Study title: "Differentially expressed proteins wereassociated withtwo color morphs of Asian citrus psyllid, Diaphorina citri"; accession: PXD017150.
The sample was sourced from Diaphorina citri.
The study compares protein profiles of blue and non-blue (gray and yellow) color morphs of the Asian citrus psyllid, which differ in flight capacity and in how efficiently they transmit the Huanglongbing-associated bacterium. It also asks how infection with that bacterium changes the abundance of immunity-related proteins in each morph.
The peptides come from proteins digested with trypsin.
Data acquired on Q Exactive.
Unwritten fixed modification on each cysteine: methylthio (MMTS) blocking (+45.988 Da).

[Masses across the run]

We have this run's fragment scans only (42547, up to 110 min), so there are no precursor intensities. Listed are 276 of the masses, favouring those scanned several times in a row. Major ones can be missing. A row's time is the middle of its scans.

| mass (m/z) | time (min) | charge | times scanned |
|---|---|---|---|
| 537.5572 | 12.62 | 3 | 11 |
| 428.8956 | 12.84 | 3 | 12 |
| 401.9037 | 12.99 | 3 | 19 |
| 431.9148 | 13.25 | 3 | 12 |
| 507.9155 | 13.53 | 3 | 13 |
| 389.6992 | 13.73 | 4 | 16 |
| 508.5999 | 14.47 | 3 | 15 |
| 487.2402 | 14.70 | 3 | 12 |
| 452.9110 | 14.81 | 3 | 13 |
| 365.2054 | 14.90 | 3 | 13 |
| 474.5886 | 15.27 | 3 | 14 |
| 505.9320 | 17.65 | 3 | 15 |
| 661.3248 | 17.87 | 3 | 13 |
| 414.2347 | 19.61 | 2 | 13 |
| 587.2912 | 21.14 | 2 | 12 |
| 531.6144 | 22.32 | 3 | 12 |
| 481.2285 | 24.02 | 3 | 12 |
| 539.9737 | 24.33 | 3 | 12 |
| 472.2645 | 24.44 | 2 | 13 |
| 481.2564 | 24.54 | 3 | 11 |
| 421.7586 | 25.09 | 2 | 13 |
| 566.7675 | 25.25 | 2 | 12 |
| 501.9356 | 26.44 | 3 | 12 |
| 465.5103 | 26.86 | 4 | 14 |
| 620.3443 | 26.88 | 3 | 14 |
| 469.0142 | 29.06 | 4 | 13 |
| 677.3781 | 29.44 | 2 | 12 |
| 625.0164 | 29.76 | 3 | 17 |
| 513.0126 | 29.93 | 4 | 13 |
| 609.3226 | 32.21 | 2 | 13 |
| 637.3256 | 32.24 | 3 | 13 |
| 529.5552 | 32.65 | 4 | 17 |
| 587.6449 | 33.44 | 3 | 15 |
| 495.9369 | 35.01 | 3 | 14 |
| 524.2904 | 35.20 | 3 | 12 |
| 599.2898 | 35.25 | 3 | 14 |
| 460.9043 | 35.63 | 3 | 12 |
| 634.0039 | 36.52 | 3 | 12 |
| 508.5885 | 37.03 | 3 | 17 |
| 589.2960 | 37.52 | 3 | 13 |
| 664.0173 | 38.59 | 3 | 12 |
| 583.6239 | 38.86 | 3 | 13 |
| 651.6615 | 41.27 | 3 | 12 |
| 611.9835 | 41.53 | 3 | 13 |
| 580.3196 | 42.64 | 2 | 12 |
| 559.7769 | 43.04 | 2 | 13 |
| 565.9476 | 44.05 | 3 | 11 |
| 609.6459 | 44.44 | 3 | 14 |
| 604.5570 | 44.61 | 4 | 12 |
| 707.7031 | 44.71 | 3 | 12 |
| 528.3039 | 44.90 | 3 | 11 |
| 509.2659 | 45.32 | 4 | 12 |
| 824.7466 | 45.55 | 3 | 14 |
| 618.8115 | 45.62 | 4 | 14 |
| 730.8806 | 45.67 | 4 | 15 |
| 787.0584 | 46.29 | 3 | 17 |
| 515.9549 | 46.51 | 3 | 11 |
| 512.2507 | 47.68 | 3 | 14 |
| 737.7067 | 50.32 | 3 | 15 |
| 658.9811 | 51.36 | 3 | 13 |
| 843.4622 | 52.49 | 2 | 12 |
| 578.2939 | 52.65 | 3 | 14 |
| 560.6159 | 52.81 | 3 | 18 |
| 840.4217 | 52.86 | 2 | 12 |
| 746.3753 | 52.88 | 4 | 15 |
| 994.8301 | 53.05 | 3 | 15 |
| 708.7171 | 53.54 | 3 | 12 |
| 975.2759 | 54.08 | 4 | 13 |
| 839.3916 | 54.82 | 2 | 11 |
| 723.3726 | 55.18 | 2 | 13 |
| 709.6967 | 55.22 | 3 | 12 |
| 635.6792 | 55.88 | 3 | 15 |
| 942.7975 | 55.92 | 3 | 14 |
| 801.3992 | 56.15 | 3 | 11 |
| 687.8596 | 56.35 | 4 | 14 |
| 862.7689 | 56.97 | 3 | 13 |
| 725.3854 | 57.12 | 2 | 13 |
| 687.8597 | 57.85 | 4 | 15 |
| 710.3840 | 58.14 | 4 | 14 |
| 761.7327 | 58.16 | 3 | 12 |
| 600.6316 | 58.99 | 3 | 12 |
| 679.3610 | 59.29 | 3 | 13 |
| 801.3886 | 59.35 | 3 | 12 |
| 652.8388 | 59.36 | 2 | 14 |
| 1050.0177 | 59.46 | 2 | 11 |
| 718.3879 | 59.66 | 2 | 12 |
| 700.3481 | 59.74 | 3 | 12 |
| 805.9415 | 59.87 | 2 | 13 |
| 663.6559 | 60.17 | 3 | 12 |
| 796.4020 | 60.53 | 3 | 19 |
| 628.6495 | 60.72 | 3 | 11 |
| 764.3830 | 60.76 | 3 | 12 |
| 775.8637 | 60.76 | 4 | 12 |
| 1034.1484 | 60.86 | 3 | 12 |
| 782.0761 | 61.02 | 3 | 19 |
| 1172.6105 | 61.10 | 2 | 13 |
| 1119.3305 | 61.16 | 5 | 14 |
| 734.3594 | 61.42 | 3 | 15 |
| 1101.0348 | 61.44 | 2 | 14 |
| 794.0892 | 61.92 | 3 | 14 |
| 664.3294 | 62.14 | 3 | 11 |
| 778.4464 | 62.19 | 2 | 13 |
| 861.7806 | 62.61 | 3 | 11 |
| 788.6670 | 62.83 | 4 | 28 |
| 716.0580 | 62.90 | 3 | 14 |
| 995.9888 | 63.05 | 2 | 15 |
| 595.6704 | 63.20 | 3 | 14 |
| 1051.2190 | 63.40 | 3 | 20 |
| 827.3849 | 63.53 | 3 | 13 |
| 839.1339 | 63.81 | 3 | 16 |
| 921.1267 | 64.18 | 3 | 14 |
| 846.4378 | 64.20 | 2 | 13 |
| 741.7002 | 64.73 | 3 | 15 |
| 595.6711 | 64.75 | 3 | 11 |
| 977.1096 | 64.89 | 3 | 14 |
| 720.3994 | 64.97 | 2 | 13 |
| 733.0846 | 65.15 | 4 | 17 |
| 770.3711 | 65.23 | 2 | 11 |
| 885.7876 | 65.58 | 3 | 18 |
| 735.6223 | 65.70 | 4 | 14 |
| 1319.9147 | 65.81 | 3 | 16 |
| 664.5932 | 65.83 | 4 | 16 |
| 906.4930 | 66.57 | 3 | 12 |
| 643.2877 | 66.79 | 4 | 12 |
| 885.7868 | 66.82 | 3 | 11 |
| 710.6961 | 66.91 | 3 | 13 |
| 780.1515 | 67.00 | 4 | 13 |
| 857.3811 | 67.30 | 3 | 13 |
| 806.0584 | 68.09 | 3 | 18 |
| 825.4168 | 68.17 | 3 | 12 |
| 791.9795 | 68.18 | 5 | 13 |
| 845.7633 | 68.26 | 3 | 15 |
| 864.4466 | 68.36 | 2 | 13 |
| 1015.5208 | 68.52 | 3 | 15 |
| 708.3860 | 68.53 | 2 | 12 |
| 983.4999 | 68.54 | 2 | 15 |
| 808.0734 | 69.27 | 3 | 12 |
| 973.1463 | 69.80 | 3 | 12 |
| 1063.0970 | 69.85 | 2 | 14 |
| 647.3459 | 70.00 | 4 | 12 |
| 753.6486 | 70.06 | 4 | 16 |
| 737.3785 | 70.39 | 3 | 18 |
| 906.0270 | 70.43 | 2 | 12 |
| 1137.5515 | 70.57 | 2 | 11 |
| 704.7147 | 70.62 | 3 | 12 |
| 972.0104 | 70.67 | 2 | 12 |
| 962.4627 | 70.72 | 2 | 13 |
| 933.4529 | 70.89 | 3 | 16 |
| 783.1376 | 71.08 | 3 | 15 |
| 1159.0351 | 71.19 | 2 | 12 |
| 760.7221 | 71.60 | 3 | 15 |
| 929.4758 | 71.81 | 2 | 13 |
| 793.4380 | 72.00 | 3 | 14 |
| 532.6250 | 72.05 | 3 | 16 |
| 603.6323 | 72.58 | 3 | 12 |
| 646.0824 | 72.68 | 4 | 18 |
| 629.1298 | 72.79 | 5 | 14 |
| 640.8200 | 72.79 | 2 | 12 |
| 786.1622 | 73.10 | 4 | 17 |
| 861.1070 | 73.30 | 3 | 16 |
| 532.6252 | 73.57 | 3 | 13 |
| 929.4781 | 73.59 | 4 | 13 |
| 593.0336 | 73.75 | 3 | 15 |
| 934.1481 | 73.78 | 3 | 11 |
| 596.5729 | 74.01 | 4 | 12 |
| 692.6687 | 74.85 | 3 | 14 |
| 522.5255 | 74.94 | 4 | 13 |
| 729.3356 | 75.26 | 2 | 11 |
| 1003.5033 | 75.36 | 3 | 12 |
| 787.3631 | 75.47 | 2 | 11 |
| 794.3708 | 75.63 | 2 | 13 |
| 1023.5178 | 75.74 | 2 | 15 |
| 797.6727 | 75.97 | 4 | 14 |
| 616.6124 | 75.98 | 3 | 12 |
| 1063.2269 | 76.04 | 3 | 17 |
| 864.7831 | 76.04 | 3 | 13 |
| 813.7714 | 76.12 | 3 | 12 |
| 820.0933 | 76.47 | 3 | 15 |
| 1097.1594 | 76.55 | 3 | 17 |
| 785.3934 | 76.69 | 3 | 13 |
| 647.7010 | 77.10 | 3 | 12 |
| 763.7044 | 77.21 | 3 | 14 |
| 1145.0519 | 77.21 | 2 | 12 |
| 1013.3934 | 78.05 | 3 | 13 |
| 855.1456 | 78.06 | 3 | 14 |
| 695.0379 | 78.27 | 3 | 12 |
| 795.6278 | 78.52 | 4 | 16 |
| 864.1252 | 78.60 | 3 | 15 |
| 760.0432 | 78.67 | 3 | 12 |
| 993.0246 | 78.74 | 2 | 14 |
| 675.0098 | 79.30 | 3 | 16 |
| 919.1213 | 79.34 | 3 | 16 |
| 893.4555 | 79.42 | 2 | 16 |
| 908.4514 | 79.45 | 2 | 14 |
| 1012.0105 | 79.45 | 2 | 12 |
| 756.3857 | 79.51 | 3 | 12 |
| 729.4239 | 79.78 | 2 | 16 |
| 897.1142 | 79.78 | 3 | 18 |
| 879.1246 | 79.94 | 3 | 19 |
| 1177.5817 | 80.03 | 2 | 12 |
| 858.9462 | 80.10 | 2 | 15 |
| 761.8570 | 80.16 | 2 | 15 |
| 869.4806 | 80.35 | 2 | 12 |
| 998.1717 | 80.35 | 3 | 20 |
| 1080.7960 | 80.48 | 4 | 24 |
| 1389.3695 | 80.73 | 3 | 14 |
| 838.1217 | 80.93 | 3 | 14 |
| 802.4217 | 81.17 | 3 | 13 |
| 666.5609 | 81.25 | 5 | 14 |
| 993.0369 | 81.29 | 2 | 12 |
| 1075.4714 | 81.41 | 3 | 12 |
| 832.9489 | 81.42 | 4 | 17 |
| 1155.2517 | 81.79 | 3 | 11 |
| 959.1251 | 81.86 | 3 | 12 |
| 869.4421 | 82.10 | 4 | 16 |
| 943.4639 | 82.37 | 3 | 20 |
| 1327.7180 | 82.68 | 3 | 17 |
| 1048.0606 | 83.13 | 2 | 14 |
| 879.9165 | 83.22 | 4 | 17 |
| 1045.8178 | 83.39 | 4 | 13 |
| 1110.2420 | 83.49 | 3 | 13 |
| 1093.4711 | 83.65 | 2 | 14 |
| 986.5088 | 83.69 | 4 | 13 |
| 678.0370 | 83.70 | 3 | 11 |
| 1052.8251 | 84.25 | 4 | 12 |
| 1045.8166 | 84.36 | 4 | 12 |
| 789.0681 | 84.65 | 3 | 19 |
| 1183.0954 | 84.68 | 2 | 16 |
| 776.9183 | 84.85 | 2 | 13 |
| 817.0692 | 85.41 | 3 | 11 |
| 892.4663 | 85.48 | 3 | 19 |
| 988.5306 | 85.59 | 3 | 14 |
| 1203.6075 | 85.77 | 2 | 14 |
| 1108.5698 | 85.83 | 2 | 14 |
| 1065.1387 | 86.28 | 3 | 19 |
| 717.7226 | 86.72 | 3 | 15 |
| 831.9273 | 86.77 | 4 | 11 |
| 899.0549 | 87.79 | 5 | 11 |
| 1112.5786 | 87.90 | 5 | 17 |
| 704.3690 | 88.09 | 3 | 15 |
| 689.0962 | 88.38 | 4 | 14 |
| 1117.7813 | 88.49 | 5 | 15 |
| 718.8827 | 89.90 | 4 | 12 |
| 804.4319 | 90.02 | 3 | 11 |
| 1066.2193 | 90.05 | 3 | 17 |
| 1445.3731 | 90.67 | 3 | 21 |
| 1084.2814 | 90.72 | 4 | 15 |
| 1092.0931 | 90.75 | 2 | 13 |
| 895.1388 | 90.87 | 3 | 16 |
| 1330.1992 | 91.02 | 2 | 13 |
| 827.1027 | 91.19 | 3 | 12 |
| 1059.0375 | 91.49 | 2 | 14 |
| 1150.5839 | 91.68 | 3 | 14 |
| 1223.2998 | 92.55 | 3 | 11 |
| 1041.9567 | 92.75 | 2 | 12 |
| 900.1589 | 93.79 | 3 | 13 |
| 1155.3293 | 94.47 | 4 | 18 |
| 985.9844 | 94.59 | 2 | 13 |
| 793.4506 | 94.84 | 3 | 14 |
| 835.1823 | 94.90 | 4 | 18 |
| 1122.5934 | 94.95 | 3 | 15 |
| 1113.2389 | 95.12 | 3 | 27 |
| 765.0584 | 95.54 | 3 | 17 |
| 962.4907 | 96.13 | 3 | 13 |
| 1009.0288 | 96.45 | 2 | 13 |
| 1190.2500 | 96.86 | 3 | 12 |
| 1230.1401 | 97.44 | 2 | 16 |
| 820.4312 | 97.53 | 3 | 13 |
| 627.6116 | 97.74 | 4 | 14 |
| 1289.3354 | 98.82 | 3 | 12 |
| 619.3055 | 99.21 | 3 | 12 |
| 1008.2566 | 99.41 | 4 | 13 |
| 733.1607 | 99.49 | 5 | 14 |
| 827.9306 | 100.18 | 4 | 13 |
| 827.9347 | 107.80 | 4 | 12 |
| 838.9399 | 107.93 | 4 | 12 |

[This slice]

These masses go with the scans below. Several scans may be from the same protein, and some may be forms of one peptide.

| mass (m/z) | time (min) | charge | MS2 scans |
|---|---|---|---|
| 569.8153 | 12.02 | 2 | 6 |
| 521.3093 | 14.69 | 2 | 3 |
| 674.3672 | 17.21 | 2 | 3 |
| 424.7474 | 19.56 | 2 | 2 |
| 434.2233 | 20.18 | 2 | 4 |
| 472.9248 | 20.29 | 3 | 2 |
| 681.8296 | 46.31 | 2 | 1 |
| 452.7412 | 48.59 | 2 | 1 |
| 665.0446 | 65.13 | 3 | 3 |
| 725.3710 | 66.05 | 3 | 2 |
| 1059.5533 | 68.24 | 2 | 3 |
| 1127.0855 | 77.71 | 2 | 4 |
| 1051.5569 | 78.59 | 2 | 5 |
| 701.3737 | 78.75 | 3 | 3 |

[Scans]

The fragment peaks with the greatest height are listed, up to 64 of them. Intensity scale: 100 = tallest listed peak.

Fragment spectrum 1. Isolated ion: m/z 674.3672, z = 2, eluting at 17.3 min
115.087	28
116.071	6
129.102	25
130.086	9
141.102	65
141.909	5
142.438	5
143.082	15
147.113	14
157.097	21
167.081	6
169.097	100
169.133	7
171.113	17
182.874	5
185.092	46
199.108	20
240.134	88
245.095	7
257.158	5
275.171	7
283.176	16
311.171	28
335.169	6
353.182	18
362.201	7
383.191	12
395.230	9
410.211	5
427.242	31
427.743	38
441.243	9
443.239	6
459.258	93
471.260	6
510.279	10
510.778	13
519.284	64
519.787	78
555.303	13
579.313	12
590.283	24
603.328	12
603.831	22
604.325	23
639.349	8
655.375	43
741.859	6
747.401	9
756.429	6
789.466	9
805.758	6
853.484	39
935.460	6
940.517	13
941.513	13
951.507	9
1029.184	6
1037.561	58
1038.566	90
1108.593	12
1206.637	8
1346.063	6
Assignment: AAPAPSPTPVPSQK (confidence 99%)
Source protein: Dihydrolipoamide acetyltransferase component of pyruvate dehydrogenase complex (LOC103512808, A0A3Q0J0I9)
Ions assigned: 115.087 is a2, 129.102 is y1-18, 130.086 is y1-17, 141.102 is int(AP-28), 143.082 is b2, 147.113 is y1, 157.097 is int(PS-28), 167.081 is int(PS-18), 169.097 is int(AP), 171.113 is int(PT-28), 185.092 is int(PS), 199.108 is int(PT), 240.134 is b3, 275.171 is y2, 283.176 is a4, 311.171 is b4, 353.182 is int(PAPS), 362.201 is y3, 383.191 is int(PSPT), 395.230 is int(PTPV), 427.242 is y8^2, 441.243 is y4-18, 459.258 is y4, 510.279 is y10-18^2, 510.778 is y10-18^2+i, 519.284 is y10^2, 519.787 is y10^2+i, 579.313 is int(PSPTPV), 603.328 is y12^2, 655.375 is y6, 756.429 is y7, 853.484 is y8, 940.517 is y9, 941.513 is y9+i, 1037.561 is y10, 1108.593 is y11

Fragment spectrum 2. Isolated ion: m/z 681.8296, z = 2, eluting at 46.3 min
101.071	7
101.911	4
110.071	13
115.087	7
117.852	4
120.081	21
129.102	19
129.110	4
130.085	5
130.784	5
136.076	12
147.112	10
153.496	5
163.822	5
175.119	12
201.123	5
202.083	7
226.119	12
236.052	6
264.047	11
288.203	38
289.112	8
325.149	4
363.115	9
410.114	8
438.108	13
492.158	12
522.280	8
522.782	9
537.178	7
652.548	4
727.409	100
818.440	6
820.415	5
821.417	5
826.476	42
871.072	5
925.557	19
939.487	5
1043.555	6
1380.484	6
Assignment: SSNCVVPINDIR (confidence 99%)
Source protein: Protein hu-li tai shao (LOC103507470, A0A3Q0IUT6)
Ions assigned: 175.119 is y1, 202.083 is int(SN), 236.052 is int(NC-28), 264.047 is int(NC), 288.203 is y2, 289.112 is b3, 363.115 is int(NCV), 410.114 is a4, 438.108 is b4, 537.178 is b5, 727.409 is y6, 826.476 is y7

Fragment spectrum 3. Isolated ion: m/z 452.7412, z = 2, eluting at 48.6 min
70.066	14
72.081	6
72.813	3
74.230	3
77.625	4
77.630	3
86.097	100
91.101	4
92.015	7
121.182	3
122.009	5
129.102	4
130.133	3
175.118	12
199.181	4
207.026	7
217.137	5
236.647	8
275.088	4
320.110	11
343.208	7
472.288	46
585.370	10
Assignment: CGLLPLSR (confidence 99%)
Source protein: Protein hu-li tai shao (LOC103507470, A0A3Q0IUT6)
Ions assigned: 70.066 is P immonium, 86.097 is L/I immonium, 122.009 is a1, 175.118 is y1, 207.026 is b2, 236.647 is y4^2, 320.110 is b3, 472.288 is y4, 585.370 is y5

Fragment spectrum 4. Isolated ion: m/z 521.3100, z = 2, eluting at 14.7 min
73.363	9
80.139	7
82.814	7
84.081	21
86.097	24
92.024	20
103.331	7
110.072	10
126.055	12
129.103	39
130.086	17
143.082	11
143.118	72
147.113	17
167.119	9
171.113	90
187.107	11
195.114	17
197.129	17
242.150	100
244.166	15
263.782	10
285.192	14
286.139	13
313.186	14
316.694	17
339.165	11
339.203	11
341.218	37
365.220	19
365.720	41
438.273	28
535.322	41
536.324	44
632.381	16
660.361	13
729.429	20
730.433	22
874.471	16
Assignment: VAAAPPPPPPK (confidence 99%)
Source protein: Dihydrolipoamide acetyltransferase component of pyruvate dehydrogenase complex (LOC103512808, A0A3Q0J0I9)
Ions assigned: 84.081 is K-17 immonium, 129.103 is y1-18, 130.086 is y1-17, 143.082 is int(AA), 143.118 is a2, 147.113 is y1, 167.119 is int(PP-28), 171.113 is b2, 195.114 is int(PP), 242.150 is b3, 244.166 is y2, 285.192 is a4, 313.186 is b4, 316.694 is y6^2, 341.218 is y3, 365.220 is y7^2, 438.273 is y4, 535.322 is y5, 632.381 is y6, 729.429 is y7

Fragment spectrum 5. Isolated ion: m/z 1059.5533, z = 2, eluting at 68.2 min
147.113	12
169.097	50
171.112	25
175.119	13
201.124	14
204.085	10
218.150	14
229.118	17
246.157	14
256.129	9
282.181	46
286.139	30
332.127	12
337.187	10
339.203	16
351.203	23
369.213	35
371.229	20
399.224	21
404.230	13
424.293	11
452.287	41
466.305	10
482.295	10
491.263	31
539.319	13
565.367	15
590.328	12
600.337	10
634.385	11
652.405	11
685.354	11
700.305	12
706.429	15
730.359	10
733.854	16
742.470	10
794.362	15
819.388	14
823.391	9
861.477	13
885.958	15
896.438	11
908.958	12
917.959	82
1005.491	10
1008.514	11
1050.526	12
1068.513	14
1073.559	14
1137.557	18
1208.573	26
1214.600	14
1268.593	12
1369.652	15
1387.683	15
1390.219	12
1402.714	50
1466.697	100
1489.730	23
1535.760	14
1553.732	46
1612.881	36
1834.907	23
Assignment: VALPALSPTMEM[Oxidation]GTIVSWAK (confidence 99%)
Source protein: Dihydrolipoamide acetyltransferase component of pyruvate dehydrogenase complex (LOC103512808, A0A3Q0J0I9)
Ions assigned: 147.113 is y1, 169.097 is int(PA), 171.112 is b2, 201.124 is y2-17, 218.150 is y2, 282.181 is int(ALP), 286.139 is int(SPT), 369.213 is int(PALS), 371.229 is int(GTIV), 399.224 is int(LSPT), 404.230 is y3, 424.293 is a5, 452.287 is b5, 491.263 is y4, 565.367 is b6, 590.328 is y5, 634.385 is b7-18, 652.405 is b7, 733.854 is y13^2, 861.477 is y8, 885.958 is y17-64^2, 908.958 is y17-18^2, 917.959 is y17^2, 1008.514 is y9, 1073.559 is y10-64, 1137.557 is y10, 1268.593 is y11, 1369.652 is y12, 1466.697 is y13, 1489.730 is y14-64, 1553.732 is y14, 1834.907 is y17

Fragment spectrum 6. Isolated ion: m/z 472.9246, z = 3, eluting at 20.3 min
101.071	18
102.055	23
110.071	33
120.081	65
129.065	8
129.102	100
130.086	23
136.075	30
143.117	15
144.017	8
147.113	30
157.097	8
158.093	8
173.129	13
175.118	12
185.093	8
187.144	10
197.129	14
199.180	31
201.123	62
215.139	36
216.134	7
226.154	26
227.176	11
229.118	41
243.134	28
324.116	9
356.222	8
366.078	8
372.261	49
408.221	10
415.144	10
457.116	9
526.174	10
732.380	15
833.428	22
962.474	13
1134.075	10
Assignment: VEILETGTSDPKK (confidence 99%)
Source protein: Protein hu-li tai shao (LOC103507470, A0A3Q0IUT6)
Ions assigned: 102.055 is E immonium, 129.102 is y1-18, 130.086 is y1-17, 147.113 is y1, 201.123 is a2, 229.118 is b2, 372.261 is y3, 408.221 is y8-18^2, 732.380 is y7, 833.428 is y8, 962.474 is y9

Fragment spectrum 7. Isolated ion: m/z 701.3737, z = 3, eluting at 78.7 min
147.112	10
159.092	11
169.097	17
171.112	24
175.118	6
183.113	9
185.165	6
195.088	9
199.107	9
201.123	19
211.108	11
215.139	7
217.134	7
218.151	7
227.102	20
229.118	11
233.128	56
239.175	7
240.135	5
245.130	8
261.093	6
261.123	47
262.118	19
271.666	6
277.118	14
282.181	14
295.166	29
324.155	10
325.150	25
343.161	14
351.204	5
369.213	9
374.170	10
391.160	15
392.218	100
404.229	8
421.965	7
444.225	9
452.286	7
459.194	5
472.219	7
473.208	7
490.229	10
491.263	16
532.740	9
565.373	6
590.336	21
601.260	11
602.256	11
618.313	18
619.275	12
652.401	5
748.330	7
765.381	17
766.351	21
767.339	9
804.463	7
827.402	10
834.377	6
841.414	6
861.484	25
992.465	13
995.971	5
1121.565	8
Relative to scan 5, the neutral mass is about 15.99 Da lighter. The peaks in common include that scan's b6, b7, y1, y2, y3, y4, y5 and y8. Shifted by that mass: that scan's y10 to 1121.565.
Assignment: VALPALSPTMEMGTIVSWAK (confidence 99%)
Source protein: Dihydrolipoamide acetyltransferase component of pyruvate dehydrogenase complex (LOC103512808, A0A3Q0J0I9)
Ions assigned: 147.112 is y1, 159.092 is W immonium, 171.112 is b2, 201.123 is y2-17, 218.151 is y2, 404.229 is y3, 452.286 is b5, 491.263 is y4, 565.373 is b6, 590.336 is y5, 652.401 is b7, 804.463 is y7, 861.484 is y8, 1121.565 is y10

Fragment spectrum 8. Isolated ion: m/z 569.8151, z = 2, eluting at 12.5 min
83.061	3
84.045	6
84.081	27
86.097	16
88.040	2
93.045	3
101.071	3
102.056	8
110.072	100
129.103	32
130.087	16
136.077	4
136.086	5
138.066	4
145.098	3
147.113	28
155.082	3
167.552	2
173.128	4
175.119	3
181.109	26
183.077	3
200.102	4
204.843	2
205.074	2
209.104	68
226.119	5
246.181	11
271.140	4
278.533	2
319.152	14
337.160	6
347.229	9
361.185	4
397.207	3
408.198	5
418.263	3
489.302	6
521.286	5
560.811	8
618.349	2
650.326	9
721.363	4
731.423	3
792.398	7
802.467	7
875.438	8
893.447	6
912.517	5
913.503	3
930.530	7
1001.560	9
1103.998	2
Assignment: HAESQVNILK (confidence 55%); FKTRSGDTVK (confidence 10%)
Source protein: Sorting nexin (LOC103510348, A0A1S3D4C7), if the peptide is right
Ions assigned (best match): 84.045 is E-18 immonium, 84.081 is K-17 immonium, 86.097 is L/I immonium, 101.071 is Q immonium, 102.056 is E immonium, 110.072 is H immonium, 129.103 is y1-18, 130.087 is y1-17, 147.113 is y1, 181.109 is a2, 209.104 is b2, 560.811 is prec-18^2, 912.517 is y8-18, 913.503 is y8-17, 930.530 is y8, 1001.560 is y9

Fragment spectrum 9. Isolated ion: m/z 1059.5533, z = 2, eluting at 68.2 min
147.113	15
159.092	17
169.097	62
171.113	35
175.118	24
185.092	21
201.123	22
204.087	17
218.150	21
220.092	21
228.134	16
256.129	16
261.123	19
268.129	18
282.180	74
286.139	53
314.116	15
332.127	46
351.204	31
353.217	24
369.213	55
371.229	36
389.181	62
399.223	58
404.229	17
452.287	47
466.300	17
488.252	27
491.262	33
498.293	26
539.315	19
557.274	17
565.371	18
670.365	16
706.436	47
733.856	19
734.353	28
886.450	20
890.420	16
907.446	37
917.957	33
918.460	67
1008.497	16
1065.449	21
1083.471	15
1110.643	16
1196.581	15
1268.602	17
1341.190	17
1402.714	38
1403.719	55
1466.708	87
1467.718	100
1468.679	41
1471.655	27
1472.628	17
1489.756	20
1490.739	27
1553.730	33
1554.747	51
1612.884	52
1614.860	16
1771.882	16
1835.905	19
Same precursor as scan 5 and at about the same time. Recurring here: scan 5's y2, y3, y4, y11, y13, y13^2, y14 and y17^2.
Assignment: VALPALSPTMEM[Oxidation]GTIVSWAK (confidence 70%); VALPALSPTM[Oxidation]EMGTIVSWAK (confidence 25%)
Source protein: Dihydrolipoamide acetyltransferase component of pyruvate dehydrogenase complex (LOC103512808, A0A3Q0J0I9)
Ions assigned (best match): 147.113 is y1, 159.092 is W immonium, 171.113 is b2, 201.123 is y2-17, 218.150 is y2, 268.129 is int(SPT-18), 282.180 is int(ALP), 286.139 is int(SPT), 353.217 is int(ALPA), 369.213 is int(PALS), 371.229 is int(GTIV), 399.223 is int(LSPT), 404.229 is y3, 452.287 is b5, 491.262 is y4, 565.371 is b6, 733.856 is y13^2, 734.353 is y13^2+i, 917.957 is y17^2, 918.460 is y17^2+i, 1268.602 is y11, 1466.708 is y13, 1467.718 is y13+i, 1553.730 is y14, 1554.747 is y14+i

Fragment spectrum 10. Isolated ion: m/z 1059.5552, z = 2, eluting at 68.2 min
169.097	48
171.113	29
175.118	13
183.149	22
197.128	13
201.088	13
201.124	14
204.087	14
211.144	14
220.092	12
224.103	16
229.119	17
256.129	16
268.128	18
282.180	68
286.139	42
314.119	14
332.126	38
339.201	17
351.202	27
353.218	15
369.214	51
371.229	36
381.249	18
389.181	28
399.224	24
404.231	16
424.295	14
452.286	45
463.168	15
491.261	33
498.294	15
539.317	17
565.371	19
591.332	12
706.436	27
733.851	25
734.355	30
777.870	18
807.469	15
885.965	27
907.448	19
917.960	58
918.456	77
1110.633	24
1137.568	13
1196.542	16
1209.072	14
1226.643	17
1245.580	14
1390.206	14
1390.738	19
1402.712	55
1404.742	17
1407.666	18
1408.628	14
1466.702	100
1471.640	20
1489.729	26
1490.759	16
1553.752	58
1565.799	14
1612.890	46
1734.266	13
Same precursor as scan 5 and at about the same time. Recurring here: that scan's b6, y3, y4, y10, y13, y13^2, y14 and y17^2.
Assignment: VALPALSPTMEM[Oxidation]GTIVSWAK (confidence 85%)
Source protein: Dihydrolipoamide acetyltransferase component of pyruvate dehydrogenase complex (LOC103512808, A0A3Q0J0I9)
Ions assigned: 171.113 is b2, 201.124 is y2-17, 268.128 is int(SPT-18), 282.180 is int(ALP), 286.139 is int(SPT), 353.218 is int(ALPA), 369.214 is int(PALS), 371.229 is int(GTIV), 381.249 is b4, 399.224 is int(LSPT), 404.231 is y3, 424.295 is a5, 452.286 is b5, 491.261 is y4, 565.371 is b6, 733.851 is y13^2, 734.355 is y13^2+i, 917.960 is y17^2, 918.456 is y17^2+i, 1137.568 is y10, 1402.712 is y13-64, 1466.702 is y13, 1489.729 is y14-64, 1553.752 is y14

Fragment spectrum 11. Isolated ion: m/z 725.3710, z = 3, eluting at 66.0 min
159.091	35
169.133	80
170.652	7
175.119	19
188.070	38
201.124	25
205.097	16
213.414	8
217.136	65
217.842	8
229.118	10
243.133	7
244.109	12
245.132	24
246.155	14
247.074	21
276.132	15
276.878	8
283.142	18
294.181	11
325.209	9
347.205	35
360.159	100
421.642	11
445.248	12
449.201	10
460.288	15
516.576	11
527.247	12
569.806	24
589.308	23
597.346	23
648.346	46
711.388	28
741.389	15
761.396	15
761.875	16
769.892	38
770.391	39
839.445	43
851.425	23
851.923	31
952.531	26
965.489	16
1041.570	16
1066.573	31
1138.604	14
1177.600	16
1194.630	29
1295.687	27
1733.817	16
Assignment: LMDLYGWTQNIQNHITAR (confidence 90%)
Source protein: Protein hu-li tai shao (LOC103507470, A0A3Q0IUT6)
Ions assigned: 159.091 is W immonium, 175.119 is y1, 201.124 is int(DL-28), 217.136 is a2, 229.118 is int(DL), 244.109 is int(GW), 245.132 is b2, 246.155 is y2, 247.074 is int(MD), 347.205 is y3, 360.159 is b3, 449.201 is int(DLYG), 460.288 is y4, 589.308 is y10-17^2, 597.346 is y5, 648.346 is y11^2, 711.388 is y6, 741.389 is y12^2, 769.892 is y13^2, 770.391 is y13^2+i, 839.445 is y7, 851.425 is y14^2, 851.923 is y14^2+i, 952.531 is y8, 965.489 is y16^2, 1066.573 is y9, 1177.600 is y10-17, 1194.630 is y10, 1295.687 is y11

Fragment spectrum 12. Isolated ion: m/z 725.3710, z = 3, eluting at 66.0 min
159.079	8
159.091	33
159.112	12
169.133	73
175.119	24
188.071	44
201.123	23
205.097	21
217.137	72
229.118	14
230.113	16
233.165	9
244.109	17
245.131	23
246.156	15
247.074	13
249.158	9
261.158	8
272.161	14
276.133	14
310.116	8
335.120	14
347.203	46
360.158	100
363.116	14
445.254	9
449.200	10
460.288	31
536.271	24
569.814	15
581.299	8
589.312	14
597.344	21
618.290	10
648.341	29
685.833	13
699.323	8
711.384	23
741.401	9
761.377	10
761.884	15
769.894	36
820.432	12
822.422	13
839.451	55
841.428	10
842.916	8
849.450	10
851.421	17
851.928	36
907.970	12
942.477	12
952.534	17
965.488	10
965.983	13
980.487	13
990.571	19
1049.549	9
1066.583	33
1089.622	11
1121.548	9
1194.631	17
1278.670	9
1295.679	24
Same precursor as scan 11 and at about the same time. Recurring here: scan 11's y8, y9, y10, y11, y11^2, y13^2, y14^2 and y16^2.
Assignment: LMDLYGWTQNIQNHITAR (confidence 90%)
Source protein: Protein hu-li tai shao (LOC103507470, A0A3Q0IUT6)
Ions assigned: 159.091 is W immonium, 175.119 is y1, 201.123 is int(DL-28), 217.137 is a2, 229.118 is int(DL), 230.113 is int(TQ), 244.109 is int(GW), 245.131 is b2, 246.156 is y2, 247.074 is int(MD), 347.203 is y3, 360.158 is b3, 449.200 is int(DLYG), 460.288 is y4, 589.312 is y10-17^2, 597.344 is y5, 618.290 is b5-18, 648.341 is y11^2, 711.384 is y6, 761.377 is y13-17^2, 761.884 is y13-17^2+i, 769.894 is y13^2, 822.422 is y7-17, 839.451 is y7, 842.916 is y14-17^2, 851.421 is y14^2, 907.970 is y15^2, 952.534 is y8, 965.488 is y16^2, 965.983 is y16^2+i, 1049.549 is y9-17, 1066.583 is y9, 1194.631 is y10, 1295.679 is y11

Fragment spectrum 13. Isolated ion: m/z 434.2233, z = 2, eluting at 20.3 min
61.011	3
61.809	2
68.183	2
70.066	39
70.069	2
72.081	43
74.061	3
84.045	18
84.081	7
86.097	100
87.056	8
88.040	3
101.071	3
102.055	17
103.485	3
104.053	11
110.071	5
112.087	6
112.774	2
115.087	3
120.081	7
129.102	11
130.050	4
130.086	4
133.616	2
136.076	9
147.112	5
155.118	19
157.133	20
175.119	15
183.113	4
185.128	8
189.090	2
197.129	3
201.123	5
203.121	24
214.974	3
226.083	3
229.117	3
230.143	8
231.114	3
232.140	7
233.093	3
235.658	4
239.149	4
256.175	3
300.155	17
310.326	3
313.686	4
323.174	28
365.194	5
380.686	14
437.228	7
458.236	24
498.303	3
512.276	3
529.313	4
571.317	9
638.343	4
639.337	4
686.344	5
Assignment: no reliable match

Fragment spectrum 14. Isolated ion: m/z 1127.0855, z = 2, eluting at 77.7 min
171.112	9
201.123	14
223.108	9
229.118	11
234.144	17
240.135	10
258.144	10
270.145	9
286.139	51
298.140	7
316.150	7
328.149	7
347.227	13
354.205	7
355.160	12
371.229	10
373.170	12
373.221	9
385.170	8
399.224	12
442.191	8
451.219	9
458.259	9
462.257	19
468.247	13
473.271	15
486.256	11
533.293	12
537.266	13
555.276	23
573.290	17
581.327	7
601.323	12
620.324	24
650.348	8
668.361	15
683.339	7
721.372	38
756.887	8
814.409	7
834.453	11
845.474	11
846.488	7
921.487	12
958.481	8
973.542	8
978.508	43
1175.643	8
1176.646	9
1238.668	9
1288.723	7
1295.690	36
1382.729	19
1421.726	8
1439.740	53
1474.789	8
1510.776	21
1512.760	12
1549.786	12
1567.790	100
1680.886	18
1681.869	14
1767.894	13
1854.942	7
Assignment: GLDLSSIGAGSGLFGSITSADLSK (confidence 99%)
Source protein: Dihydrolipoamide acetyltransferase component of pyruvate dehydrogenase complex (LOC103512808, A0A3Q0J0I9)
Ions assigned: 171.112 is b2, 201.123 is int(LS), 229.118 is int(LD), 234.144 is y2, 258.144 is a3, 286.139 is b3, 298.140 is int(DLS-18), 316.150 is int(DLS), 347.227 is y3, 371.229 is a4, 399.224 is b4, 458.259 is a5, 462.257 is y4, 468.247 is b5-18, 486.256 is b5, 533.293 is y5, 555.276 is b6-18, 573.290 is b6, 620.324 is y6, 668.361 is b7-18, 683.339 is y14-17^2, 721.372 is y7, 834.453 is y8, 921.487 is y9, 958.481 is b11, 978.508 is y10, 1238.668 is y12, 1295.690 is y13, 1382.729 is y14, 1421.726 is y15-18, 1439.740 is y15, 1510.776 is y16, 1549.786 is y17-18, 1567.790 is y17, 1680.886 is y18, 1767.894 is y19, 1854.942 is y20

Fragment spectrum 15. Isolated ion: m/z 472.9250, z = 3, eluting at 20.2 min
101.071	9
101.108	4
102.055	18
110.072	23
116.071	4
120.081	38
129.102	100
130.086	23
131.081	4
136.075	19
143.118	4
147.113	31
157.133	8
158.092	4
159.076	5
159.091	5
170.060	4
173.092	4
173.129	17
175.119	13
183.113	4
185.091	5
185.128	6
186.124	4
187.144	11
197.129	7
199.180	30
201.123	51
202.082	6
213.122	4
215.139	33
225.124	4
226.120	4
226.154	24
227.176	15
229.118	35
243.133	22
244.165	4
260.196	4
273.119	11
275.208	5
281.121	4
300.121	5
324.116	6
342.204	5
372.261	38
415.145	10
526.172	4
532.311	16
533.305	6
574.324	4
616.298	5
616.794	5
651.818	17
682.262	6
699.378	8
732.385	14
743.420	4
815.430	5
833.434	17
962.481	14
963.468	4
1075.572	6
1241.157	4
Same precursor as scan 6 and at about the same time. Recurring here: scan 6's b2, y1, y3, y7, y8 and y9.
Assignment: VEILETGTSDPKK (confidence 99%)
Source protein: Protein hu-li tai shao (LOC103507470, A0A3Q0IUT6)
Ions assigned: 101.108 is K immonium, 102.055 is E immonium, 129.102 is y1-18, 130.086 is y1-17, 147.113 is y1, 201.123 is a2, 229.118 is b2, 275.208 is y2, 300.121 is int(SDP), 342.204 is b3, 372.261 is y3, 574.324 is y5, 732.385 is y7, 815.430 is y8-18, 833.434 is y8, 962.481 is y9, 1075.572 is y10

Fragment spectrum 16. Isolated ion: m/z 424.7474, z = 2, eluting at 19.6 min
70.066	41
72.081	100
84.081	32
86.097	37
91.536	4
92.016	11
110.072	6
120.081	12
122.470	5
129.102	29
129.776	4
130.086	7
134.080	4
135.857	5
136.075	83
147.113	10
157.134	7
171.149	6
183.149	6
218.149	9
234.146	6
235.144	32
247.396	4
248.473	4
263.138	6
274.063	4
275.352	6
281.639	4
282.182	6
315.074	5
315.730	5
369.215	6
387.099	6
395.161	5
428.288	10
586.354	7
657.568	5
Assignment: VYASPLAK (confidence 55%)
Source protein: Dihydrolipoamide acetyltransferase component of pyruvate dehydrogenase complex (LOC103512808, A0A3Q0J0I9), if the peptide is right
Ions assigned: 70.066 is P immonium, 72.081 is V immonium, 84.081 is K-17 immonium, 86.097 is L/I immonium, 129.102 is y1-18, 130.086 is y1-17, 136.075 is Y immonium, 147.113 is y1, 218.149 is y2, 235.144 is a2, 263.138 is b2, 282.182 is int(PLA), 369.215 is int(ASPL), 428.288 is y4, 586.354 is y6

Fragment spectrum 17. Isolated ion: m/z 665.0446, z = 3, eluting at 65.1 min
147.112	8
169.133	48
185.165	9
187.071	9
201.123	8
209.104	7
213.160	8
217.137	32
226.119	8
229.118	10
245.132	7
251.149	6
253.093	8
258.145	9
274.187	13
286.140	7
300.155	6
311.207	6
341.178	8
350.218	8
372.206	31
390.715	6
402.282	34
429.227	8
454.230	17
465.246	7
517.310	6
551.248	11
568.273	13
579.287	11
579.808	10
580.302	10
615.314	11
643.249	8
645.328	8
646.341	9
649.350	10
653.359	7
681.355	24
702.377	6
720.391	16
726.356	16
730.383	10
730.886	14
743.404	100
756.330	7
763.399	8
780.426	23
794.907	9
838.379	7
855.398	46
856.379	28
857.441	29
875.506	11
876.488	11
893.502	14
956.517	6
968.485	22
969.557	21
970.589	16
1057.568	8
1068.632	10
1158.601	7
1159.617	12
Assignment: LMPAGLDNLVLIPEDVRK (confidence 90%)
Source protein: Protein hu-li tai shao (LOC103507470, A0A3Q0IUT6)
Ions assigned: 147.112 is y1, 217.137 is a2, 226.119 is int(PAG), 245.132 is b2, 286.140 is int(GLD), 372.206 is y6^2, 402.282 is y3, 454.230 is int(PAGLD), 517.310 is y4, 568.273 is int(PAGLDN), 743.404 is y6, 1068.632 is y9
Apparently also in the isolation window: VIHDNFEIVEGLMTTVHATTATQK [z=4] - 213.160 is b2, 350.218 is b3, 465.246 is b4, 579.287 is b5, 649.350 is y6, 720.391 is y7, 726.356 is b6, 855.398 is b7, 857.441 is y8, 956.517 is y9, 968.485 is b8, 1057.568 is y10

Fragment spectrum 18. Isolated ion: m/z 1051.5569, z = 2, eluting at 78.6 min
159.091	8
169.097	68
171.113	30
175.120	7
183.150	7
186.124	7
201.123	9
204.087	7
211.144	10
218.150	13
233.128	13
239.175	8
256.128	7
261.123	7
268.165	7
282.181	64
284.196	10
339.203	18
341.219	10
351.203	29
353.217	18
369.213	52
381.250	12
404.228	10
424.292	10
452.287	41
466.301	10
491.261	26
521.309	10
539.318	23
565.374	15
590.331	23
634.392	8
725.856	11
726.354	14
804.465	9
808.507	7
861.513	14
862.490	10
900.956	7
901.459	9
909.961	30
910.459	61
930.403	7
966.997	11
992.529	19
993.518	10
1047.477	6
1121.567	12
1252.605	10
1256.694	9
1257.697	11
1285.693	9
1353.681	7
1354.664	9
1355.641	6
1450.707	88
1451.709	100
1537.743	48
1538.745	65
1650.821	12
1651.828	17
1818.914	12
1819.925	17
The same neutral mass as scan 7, at another charge and at about the same time. Shared peaks include scan 7's b5, b6, y2, y3, y4, y5, y7 and y10.
Assignment: VALPALSPTMEMGTIVSWAK (confidence 99%)
Source protein: Dihydrolipoamide acetyltransferase component of pyruvate dehydrogenase complex (LOC103512808, A0A3Q0J0I9)
Ions assigned: 159.091 is W immonium, 171.113 is b2, 201.123 is y2-17, 218.150 is y2, 282.181 is int(ALP), 284.196 is b3, 353.217 is int(ALPA), 369.213 is int(PALS), 381.250 is b4, 404.228 is y3, 424.292 is a5, 452.287 is b5, 491.261 is y4, 565.374 is b6, 590.331 is y5, 634.392 is b7-18, 725.856 is y13^2, 726.354 is y13^2+i, 804.465 is y7, 900.956 is y17-18^2, 901.459 is y17-18^2+i, 909.961 is y17^2, 910.459 is y17^2+i, 992.529 is y9, 1121.567 is y10, 1252.605 is y11, 1450.707 is y13, 1451.709 is y13+i, 1537.743 is y14, 1538.745 is y14+i, 1650.821 is y15, 1651.828 is y15+i, 1818.914 is y17, 1819.925 is y17+i

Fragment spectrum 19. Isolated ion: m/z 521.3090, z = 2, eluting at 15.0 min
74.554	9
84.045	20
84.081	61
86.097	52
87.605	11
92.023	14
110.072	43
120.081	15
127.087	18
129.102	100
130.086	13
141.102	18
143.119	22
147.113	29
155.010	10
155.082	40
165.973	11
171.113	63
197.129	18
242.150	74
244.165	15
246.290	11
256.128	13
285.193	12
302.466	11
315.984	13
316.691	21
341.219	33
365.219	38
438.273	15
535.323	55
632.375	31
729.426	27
Same precursor as scan 4 and at about the same time. The peaks in common include scan 4's y2, y3, y4, y5, y6, y6^2, y7 and y7^2.
Assignment: VAAAPPPPPPK (confidence 99%)
Source protein: Dihydrolipoamide acetyltransferase component of pyruvate dehydrogenase complex (LOC103512808, A0A3Q0J0I9)
Ions assigned: 84.081 is K-17 immonium, 129.102 is y1-18, 130.086 is y1-17, 143.119 is a2, 147.113 is y1, 171.113 is b2, 242.150 is b3, 244.165 is y2, 316.691 is y6^2, 341.219 is y3, 365.219 is y7^2, 438.273 is y4, 535.323 is y5, 632.375 is y6, 729.426 is y7

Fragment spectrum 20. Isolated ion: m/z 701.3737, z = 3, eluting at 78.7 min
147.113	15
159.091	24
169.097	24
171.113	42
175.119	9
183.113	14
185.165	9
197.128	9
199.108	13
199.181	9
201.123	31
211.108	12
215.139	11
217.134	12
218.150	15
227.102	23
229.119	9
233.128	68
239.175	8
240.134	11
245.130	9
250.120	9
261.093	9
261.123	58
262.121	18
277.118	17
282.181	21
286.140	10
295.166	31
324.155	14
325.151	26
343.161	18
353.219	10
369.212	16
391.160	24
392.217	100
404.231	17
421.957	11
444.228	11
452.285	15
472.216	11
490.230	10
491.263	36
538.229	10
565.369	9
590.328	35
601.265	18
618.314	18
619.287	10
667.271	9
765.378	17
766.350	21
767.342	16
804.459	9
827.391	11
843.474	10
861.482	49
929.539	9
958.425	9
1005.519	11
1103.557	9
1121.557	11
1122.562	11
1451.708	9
Same precursor as scan 7 and at about the same time. Recurring here: that scan's y1, y2, y3, y4, y5, y7, y8 and y10.
Assignment: VALPALSPTMEMGTIVSWAK (confidence 99%)
Source protein: Dihydrolipoamide acetyltransferase component of pyruvate dehydrogenase complex (LOC103512808, A0A3Q0J0I9)
Ions assigned: 147.113 is y1, 159.091 is W immonium, 171.113 is b2, 201.123 is y2-17, 218.150 is y2, 282.181 is int(ALP), 286.140 is int(SPT), 353.219 is int(ALPA), 369.212 is int(PALS), 404.231 is y3, 452.285 is b5, 491.263 is y4, 565.369 is b6, 590.328 is y5, 804.459 is y7, 843.474 is y8-18, 861.482 is y8, 1103.557 is y10-18, 1121.557 is y10, 1122.562 is y10+i

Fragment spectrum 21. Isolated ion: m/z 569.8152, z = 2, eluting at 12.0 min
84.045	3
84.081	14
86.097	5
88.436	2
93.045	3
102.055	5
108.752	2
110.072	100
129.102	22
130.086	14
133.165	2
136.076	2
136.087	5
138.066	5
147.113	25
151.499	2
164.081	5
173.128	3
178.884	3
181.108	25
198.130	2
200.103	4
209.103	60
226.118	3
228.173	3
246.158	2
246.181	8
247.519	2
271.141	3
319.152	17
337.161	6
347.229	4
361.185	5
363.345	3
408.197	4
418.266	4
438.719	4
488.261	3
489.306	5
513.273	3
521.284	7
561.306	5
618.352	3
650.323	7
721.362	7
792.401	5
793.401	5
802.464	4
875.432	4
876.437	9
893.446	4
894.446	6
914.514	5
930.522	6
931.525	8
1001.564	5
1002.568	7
Assignment: HAESQVNILK (confidence 45%); FKTRSGDTVK (confidence 20%)
Source protein: Sorting nexin (LOC103510348, A0A1S3D4C7), if the peptide is right
Ions assigned (best match): 84.045 is E-18 immonium, 84.081 is K-17 immonium, 86.097 is L/I immonium, 102.055 is E immonium, 110.072 is H immonium, 129.102 is y1-18, 130.086 is y1-17, 147.113 is y1, 181.108 is a2, 209.103 is b2, 561.306 is prec-17^2, 930.522 is y8, 1001.564 is y9

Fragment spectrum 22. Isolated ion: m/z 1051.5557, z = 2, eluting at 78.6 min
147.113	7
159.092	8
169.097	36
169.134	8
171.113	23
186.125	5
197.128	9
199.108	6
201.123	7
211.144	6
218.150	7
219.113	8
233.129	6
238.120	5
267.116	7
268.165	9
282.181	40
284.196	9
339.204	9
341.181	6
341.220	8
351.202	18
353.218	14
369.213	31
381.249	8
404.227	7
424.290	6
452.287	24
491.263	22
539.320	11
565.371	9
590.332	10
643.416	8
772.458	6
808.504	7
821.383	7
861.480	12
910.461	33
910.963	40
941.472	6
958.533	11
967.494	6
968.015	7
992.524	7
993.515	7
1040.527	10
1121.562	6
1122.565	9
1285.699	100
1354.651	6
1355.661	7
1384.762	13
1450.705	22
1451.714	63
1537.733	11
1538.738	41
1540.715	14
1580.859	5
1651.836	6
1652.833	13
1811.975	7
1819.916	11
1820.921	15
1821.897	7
Same precursor as scan 18 and at about the same time. Shared peaks include scan 18's y2, y3, y4, y5, y9, y10, y13 and y14.
Assignment: VALPALSPTMEMGTIVSWAK (confidence 99%)
Source protein: Dihydrolipoamide acetyltransferase component of pyruvate dehydrogenase complex (LOC103512808, A0A3Q0J0I9)
Ions assigned: 147.113 is y1, 159.092 is W immonium, 171.113 is b2, 201.123 is y2-17, 218.150 is y2, 282.181 is int(ALP), 284.196 is b3, 353.218 is int(ALPA), 369.213 is int(PALS), 381.249 is b4, 404.227 is y3, 424.290 is a5, 452.287 is b5, 491.263 is y4, 565.371 is b6, 590.332 is y5, 861.480 is y8, 992.524 is y9, 993.515 is y19-17^2, 1121.562 is y10, 1450.705 is y13, 1537.733 is y14

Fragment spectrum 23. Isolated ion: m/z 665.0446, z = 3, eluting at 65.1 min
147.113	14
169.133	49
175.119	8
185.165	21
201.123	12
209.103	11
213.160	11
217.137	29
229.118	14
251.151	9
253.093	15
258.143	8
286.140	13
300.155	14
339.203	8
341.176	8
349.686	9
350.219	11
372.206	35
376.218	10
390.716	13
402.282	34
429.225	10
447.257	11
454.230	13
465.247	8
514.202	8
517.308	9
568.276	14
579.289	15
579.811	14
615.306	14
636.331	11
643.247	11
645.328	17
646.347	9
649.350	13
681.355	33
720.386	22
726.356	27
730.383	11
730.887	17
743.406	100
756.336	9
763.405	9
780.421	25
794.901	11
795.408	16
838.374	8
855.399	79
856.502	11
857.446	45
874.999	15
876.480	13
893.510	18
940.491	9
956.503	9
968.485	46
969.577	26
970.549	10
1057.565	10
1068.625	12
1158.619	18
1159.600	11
The same precursor as scan 17 and at about the same time. The peaks in common include scan 17's y1, y3, y4, y6 and y6^2.
Assignment: LMPAGLDNLVLIPEDVRK (confidence 99%)
Source protein: Protein hu-li tai shao (LOC103507470, A0A3Q0IUT6)
Ions assigned: 147.113 is y1, 217.137 is a2, 286.140 is int(GLD), 339.203 is int(PAGL), 372.206 is y6^2, 402.282 is y3, 454.230 is int(PAGLD), 517.308 is y4, 568.276 is int(PAGLDN), 646.347 is y5, 743.406 is y6, 874.999 is y16^2, 969.577 is y8
Apparently also in the isolation window: VIHDNFEIVEGLMTTVHATTATQK [z=4] - 213.160 is b2, 350.219 is b3, 376.218 is y3, 447.257 is y4, 465.247 is b4, 579.289 is b5, 649.350 is y6, 720.386 is y7, 726.356 is b6, 855.399 is b7, 857.446 is y8, 968.485 is b8, 1057.565 is y10

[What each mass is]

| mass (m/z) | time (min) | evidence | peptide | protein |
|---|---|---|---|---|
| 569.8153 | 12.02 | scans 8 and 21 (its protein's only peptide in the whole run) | HAESQVNILK (uncertain) | Sorting nexin (A0A1S3D4C7), if the peptide is right (rests on one peptide) |
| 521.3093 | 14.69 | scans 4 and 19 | VAAAPPPPPPK | Dihydrolipoamide acetyltransferase component of pyruvate dehydrogenase complex (A0A3Q0J0I9) |
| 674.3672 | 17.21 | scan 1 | AAPAPSPTPVPSQK | Dihydrolipoamide acetyltransferase component of pyruvate dehydrogenase complex (A0A3Q0J0I9) |
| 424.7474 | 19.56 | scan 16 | VYASPLAK (uncertain) | Dihydrolipoamide acetyltransferase component of pyruvate dehydrogenase complex (A0A3Q0J0I9), if the peptide is right |
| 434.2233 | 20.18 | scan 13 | unlabelled | - |
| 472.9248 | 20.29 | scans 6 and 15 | VEILETGTSDPKK | Protein hu-li tai shao (A0A3Q0IUT6) |
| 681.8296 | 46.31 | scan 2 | SSNCVVPINDIR | Protein hu-li tai shao (A0A3Q0IUT6) |
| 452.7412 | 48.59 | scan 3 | CGLLPLSR | Protein hu-li tai shao (A0A3Q0IUT6) |
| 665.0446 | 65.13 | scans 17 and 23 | LMPAGLDNLVLIPEDVRK | Protein hu-li tai shao (A0A3Q0IUT6) |
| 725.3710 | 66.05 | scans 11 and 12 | LMDLYGWTQNIQNHITAR | Protein hu-li tai shao (A0A3Q0IUT6) |
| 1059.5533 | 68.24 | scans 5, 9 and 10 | VALPALSPTMEM[Oxidation]GTIVSWAK | Dihydrolipoamide acetyltransferase component of pyruvate dehydrogenase complex (A0A3Q0J0I9) |
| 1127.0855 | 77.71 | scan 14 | GLDLSSIGAGSGLFGSITSADLSK | Dihydrolipoamide acetyltransferase component of pyruvate dehydrogenase complex (A0A3Q0J0I9) |
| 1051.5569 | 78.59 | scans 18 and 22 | VALPALSPTMEMGTIVSWAK | Dihydrolipoamide acetyltransferase component of pyruvate dehydrogenase complex (A0A3Q0J0I9) |
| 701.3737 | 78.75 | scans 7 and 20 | VALPALSPTMEMGTIVSWAK | Dihydrolipoamide acetyltransferase component of pyruvate dehydrogenase complex (A0A3Q0J0I9) |

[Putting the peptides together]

- Scans 1, 4, 5, 7, 9, 10, 14, 18, 19, 20 and 22: 4 peptides of Dihydrolipoamide acetyltransferase component of pyruvate dehydrogenase complex (LOC103512808, A0A3Q0J0I9). These scans cover residues 74-93, 179-203 and 224-247 of its 860 residues. Scan 16 may belong here too.
- Scans 2, 3, 6, 11, 12, 15, 17 and 23: 5 peptides of Protein hu-li tai shao (LOC103507470, A0A3Q0IUT6). These scans cover residues 67-78, 102-119, 200-207, 278-295 and 413-425 of its 571 residues.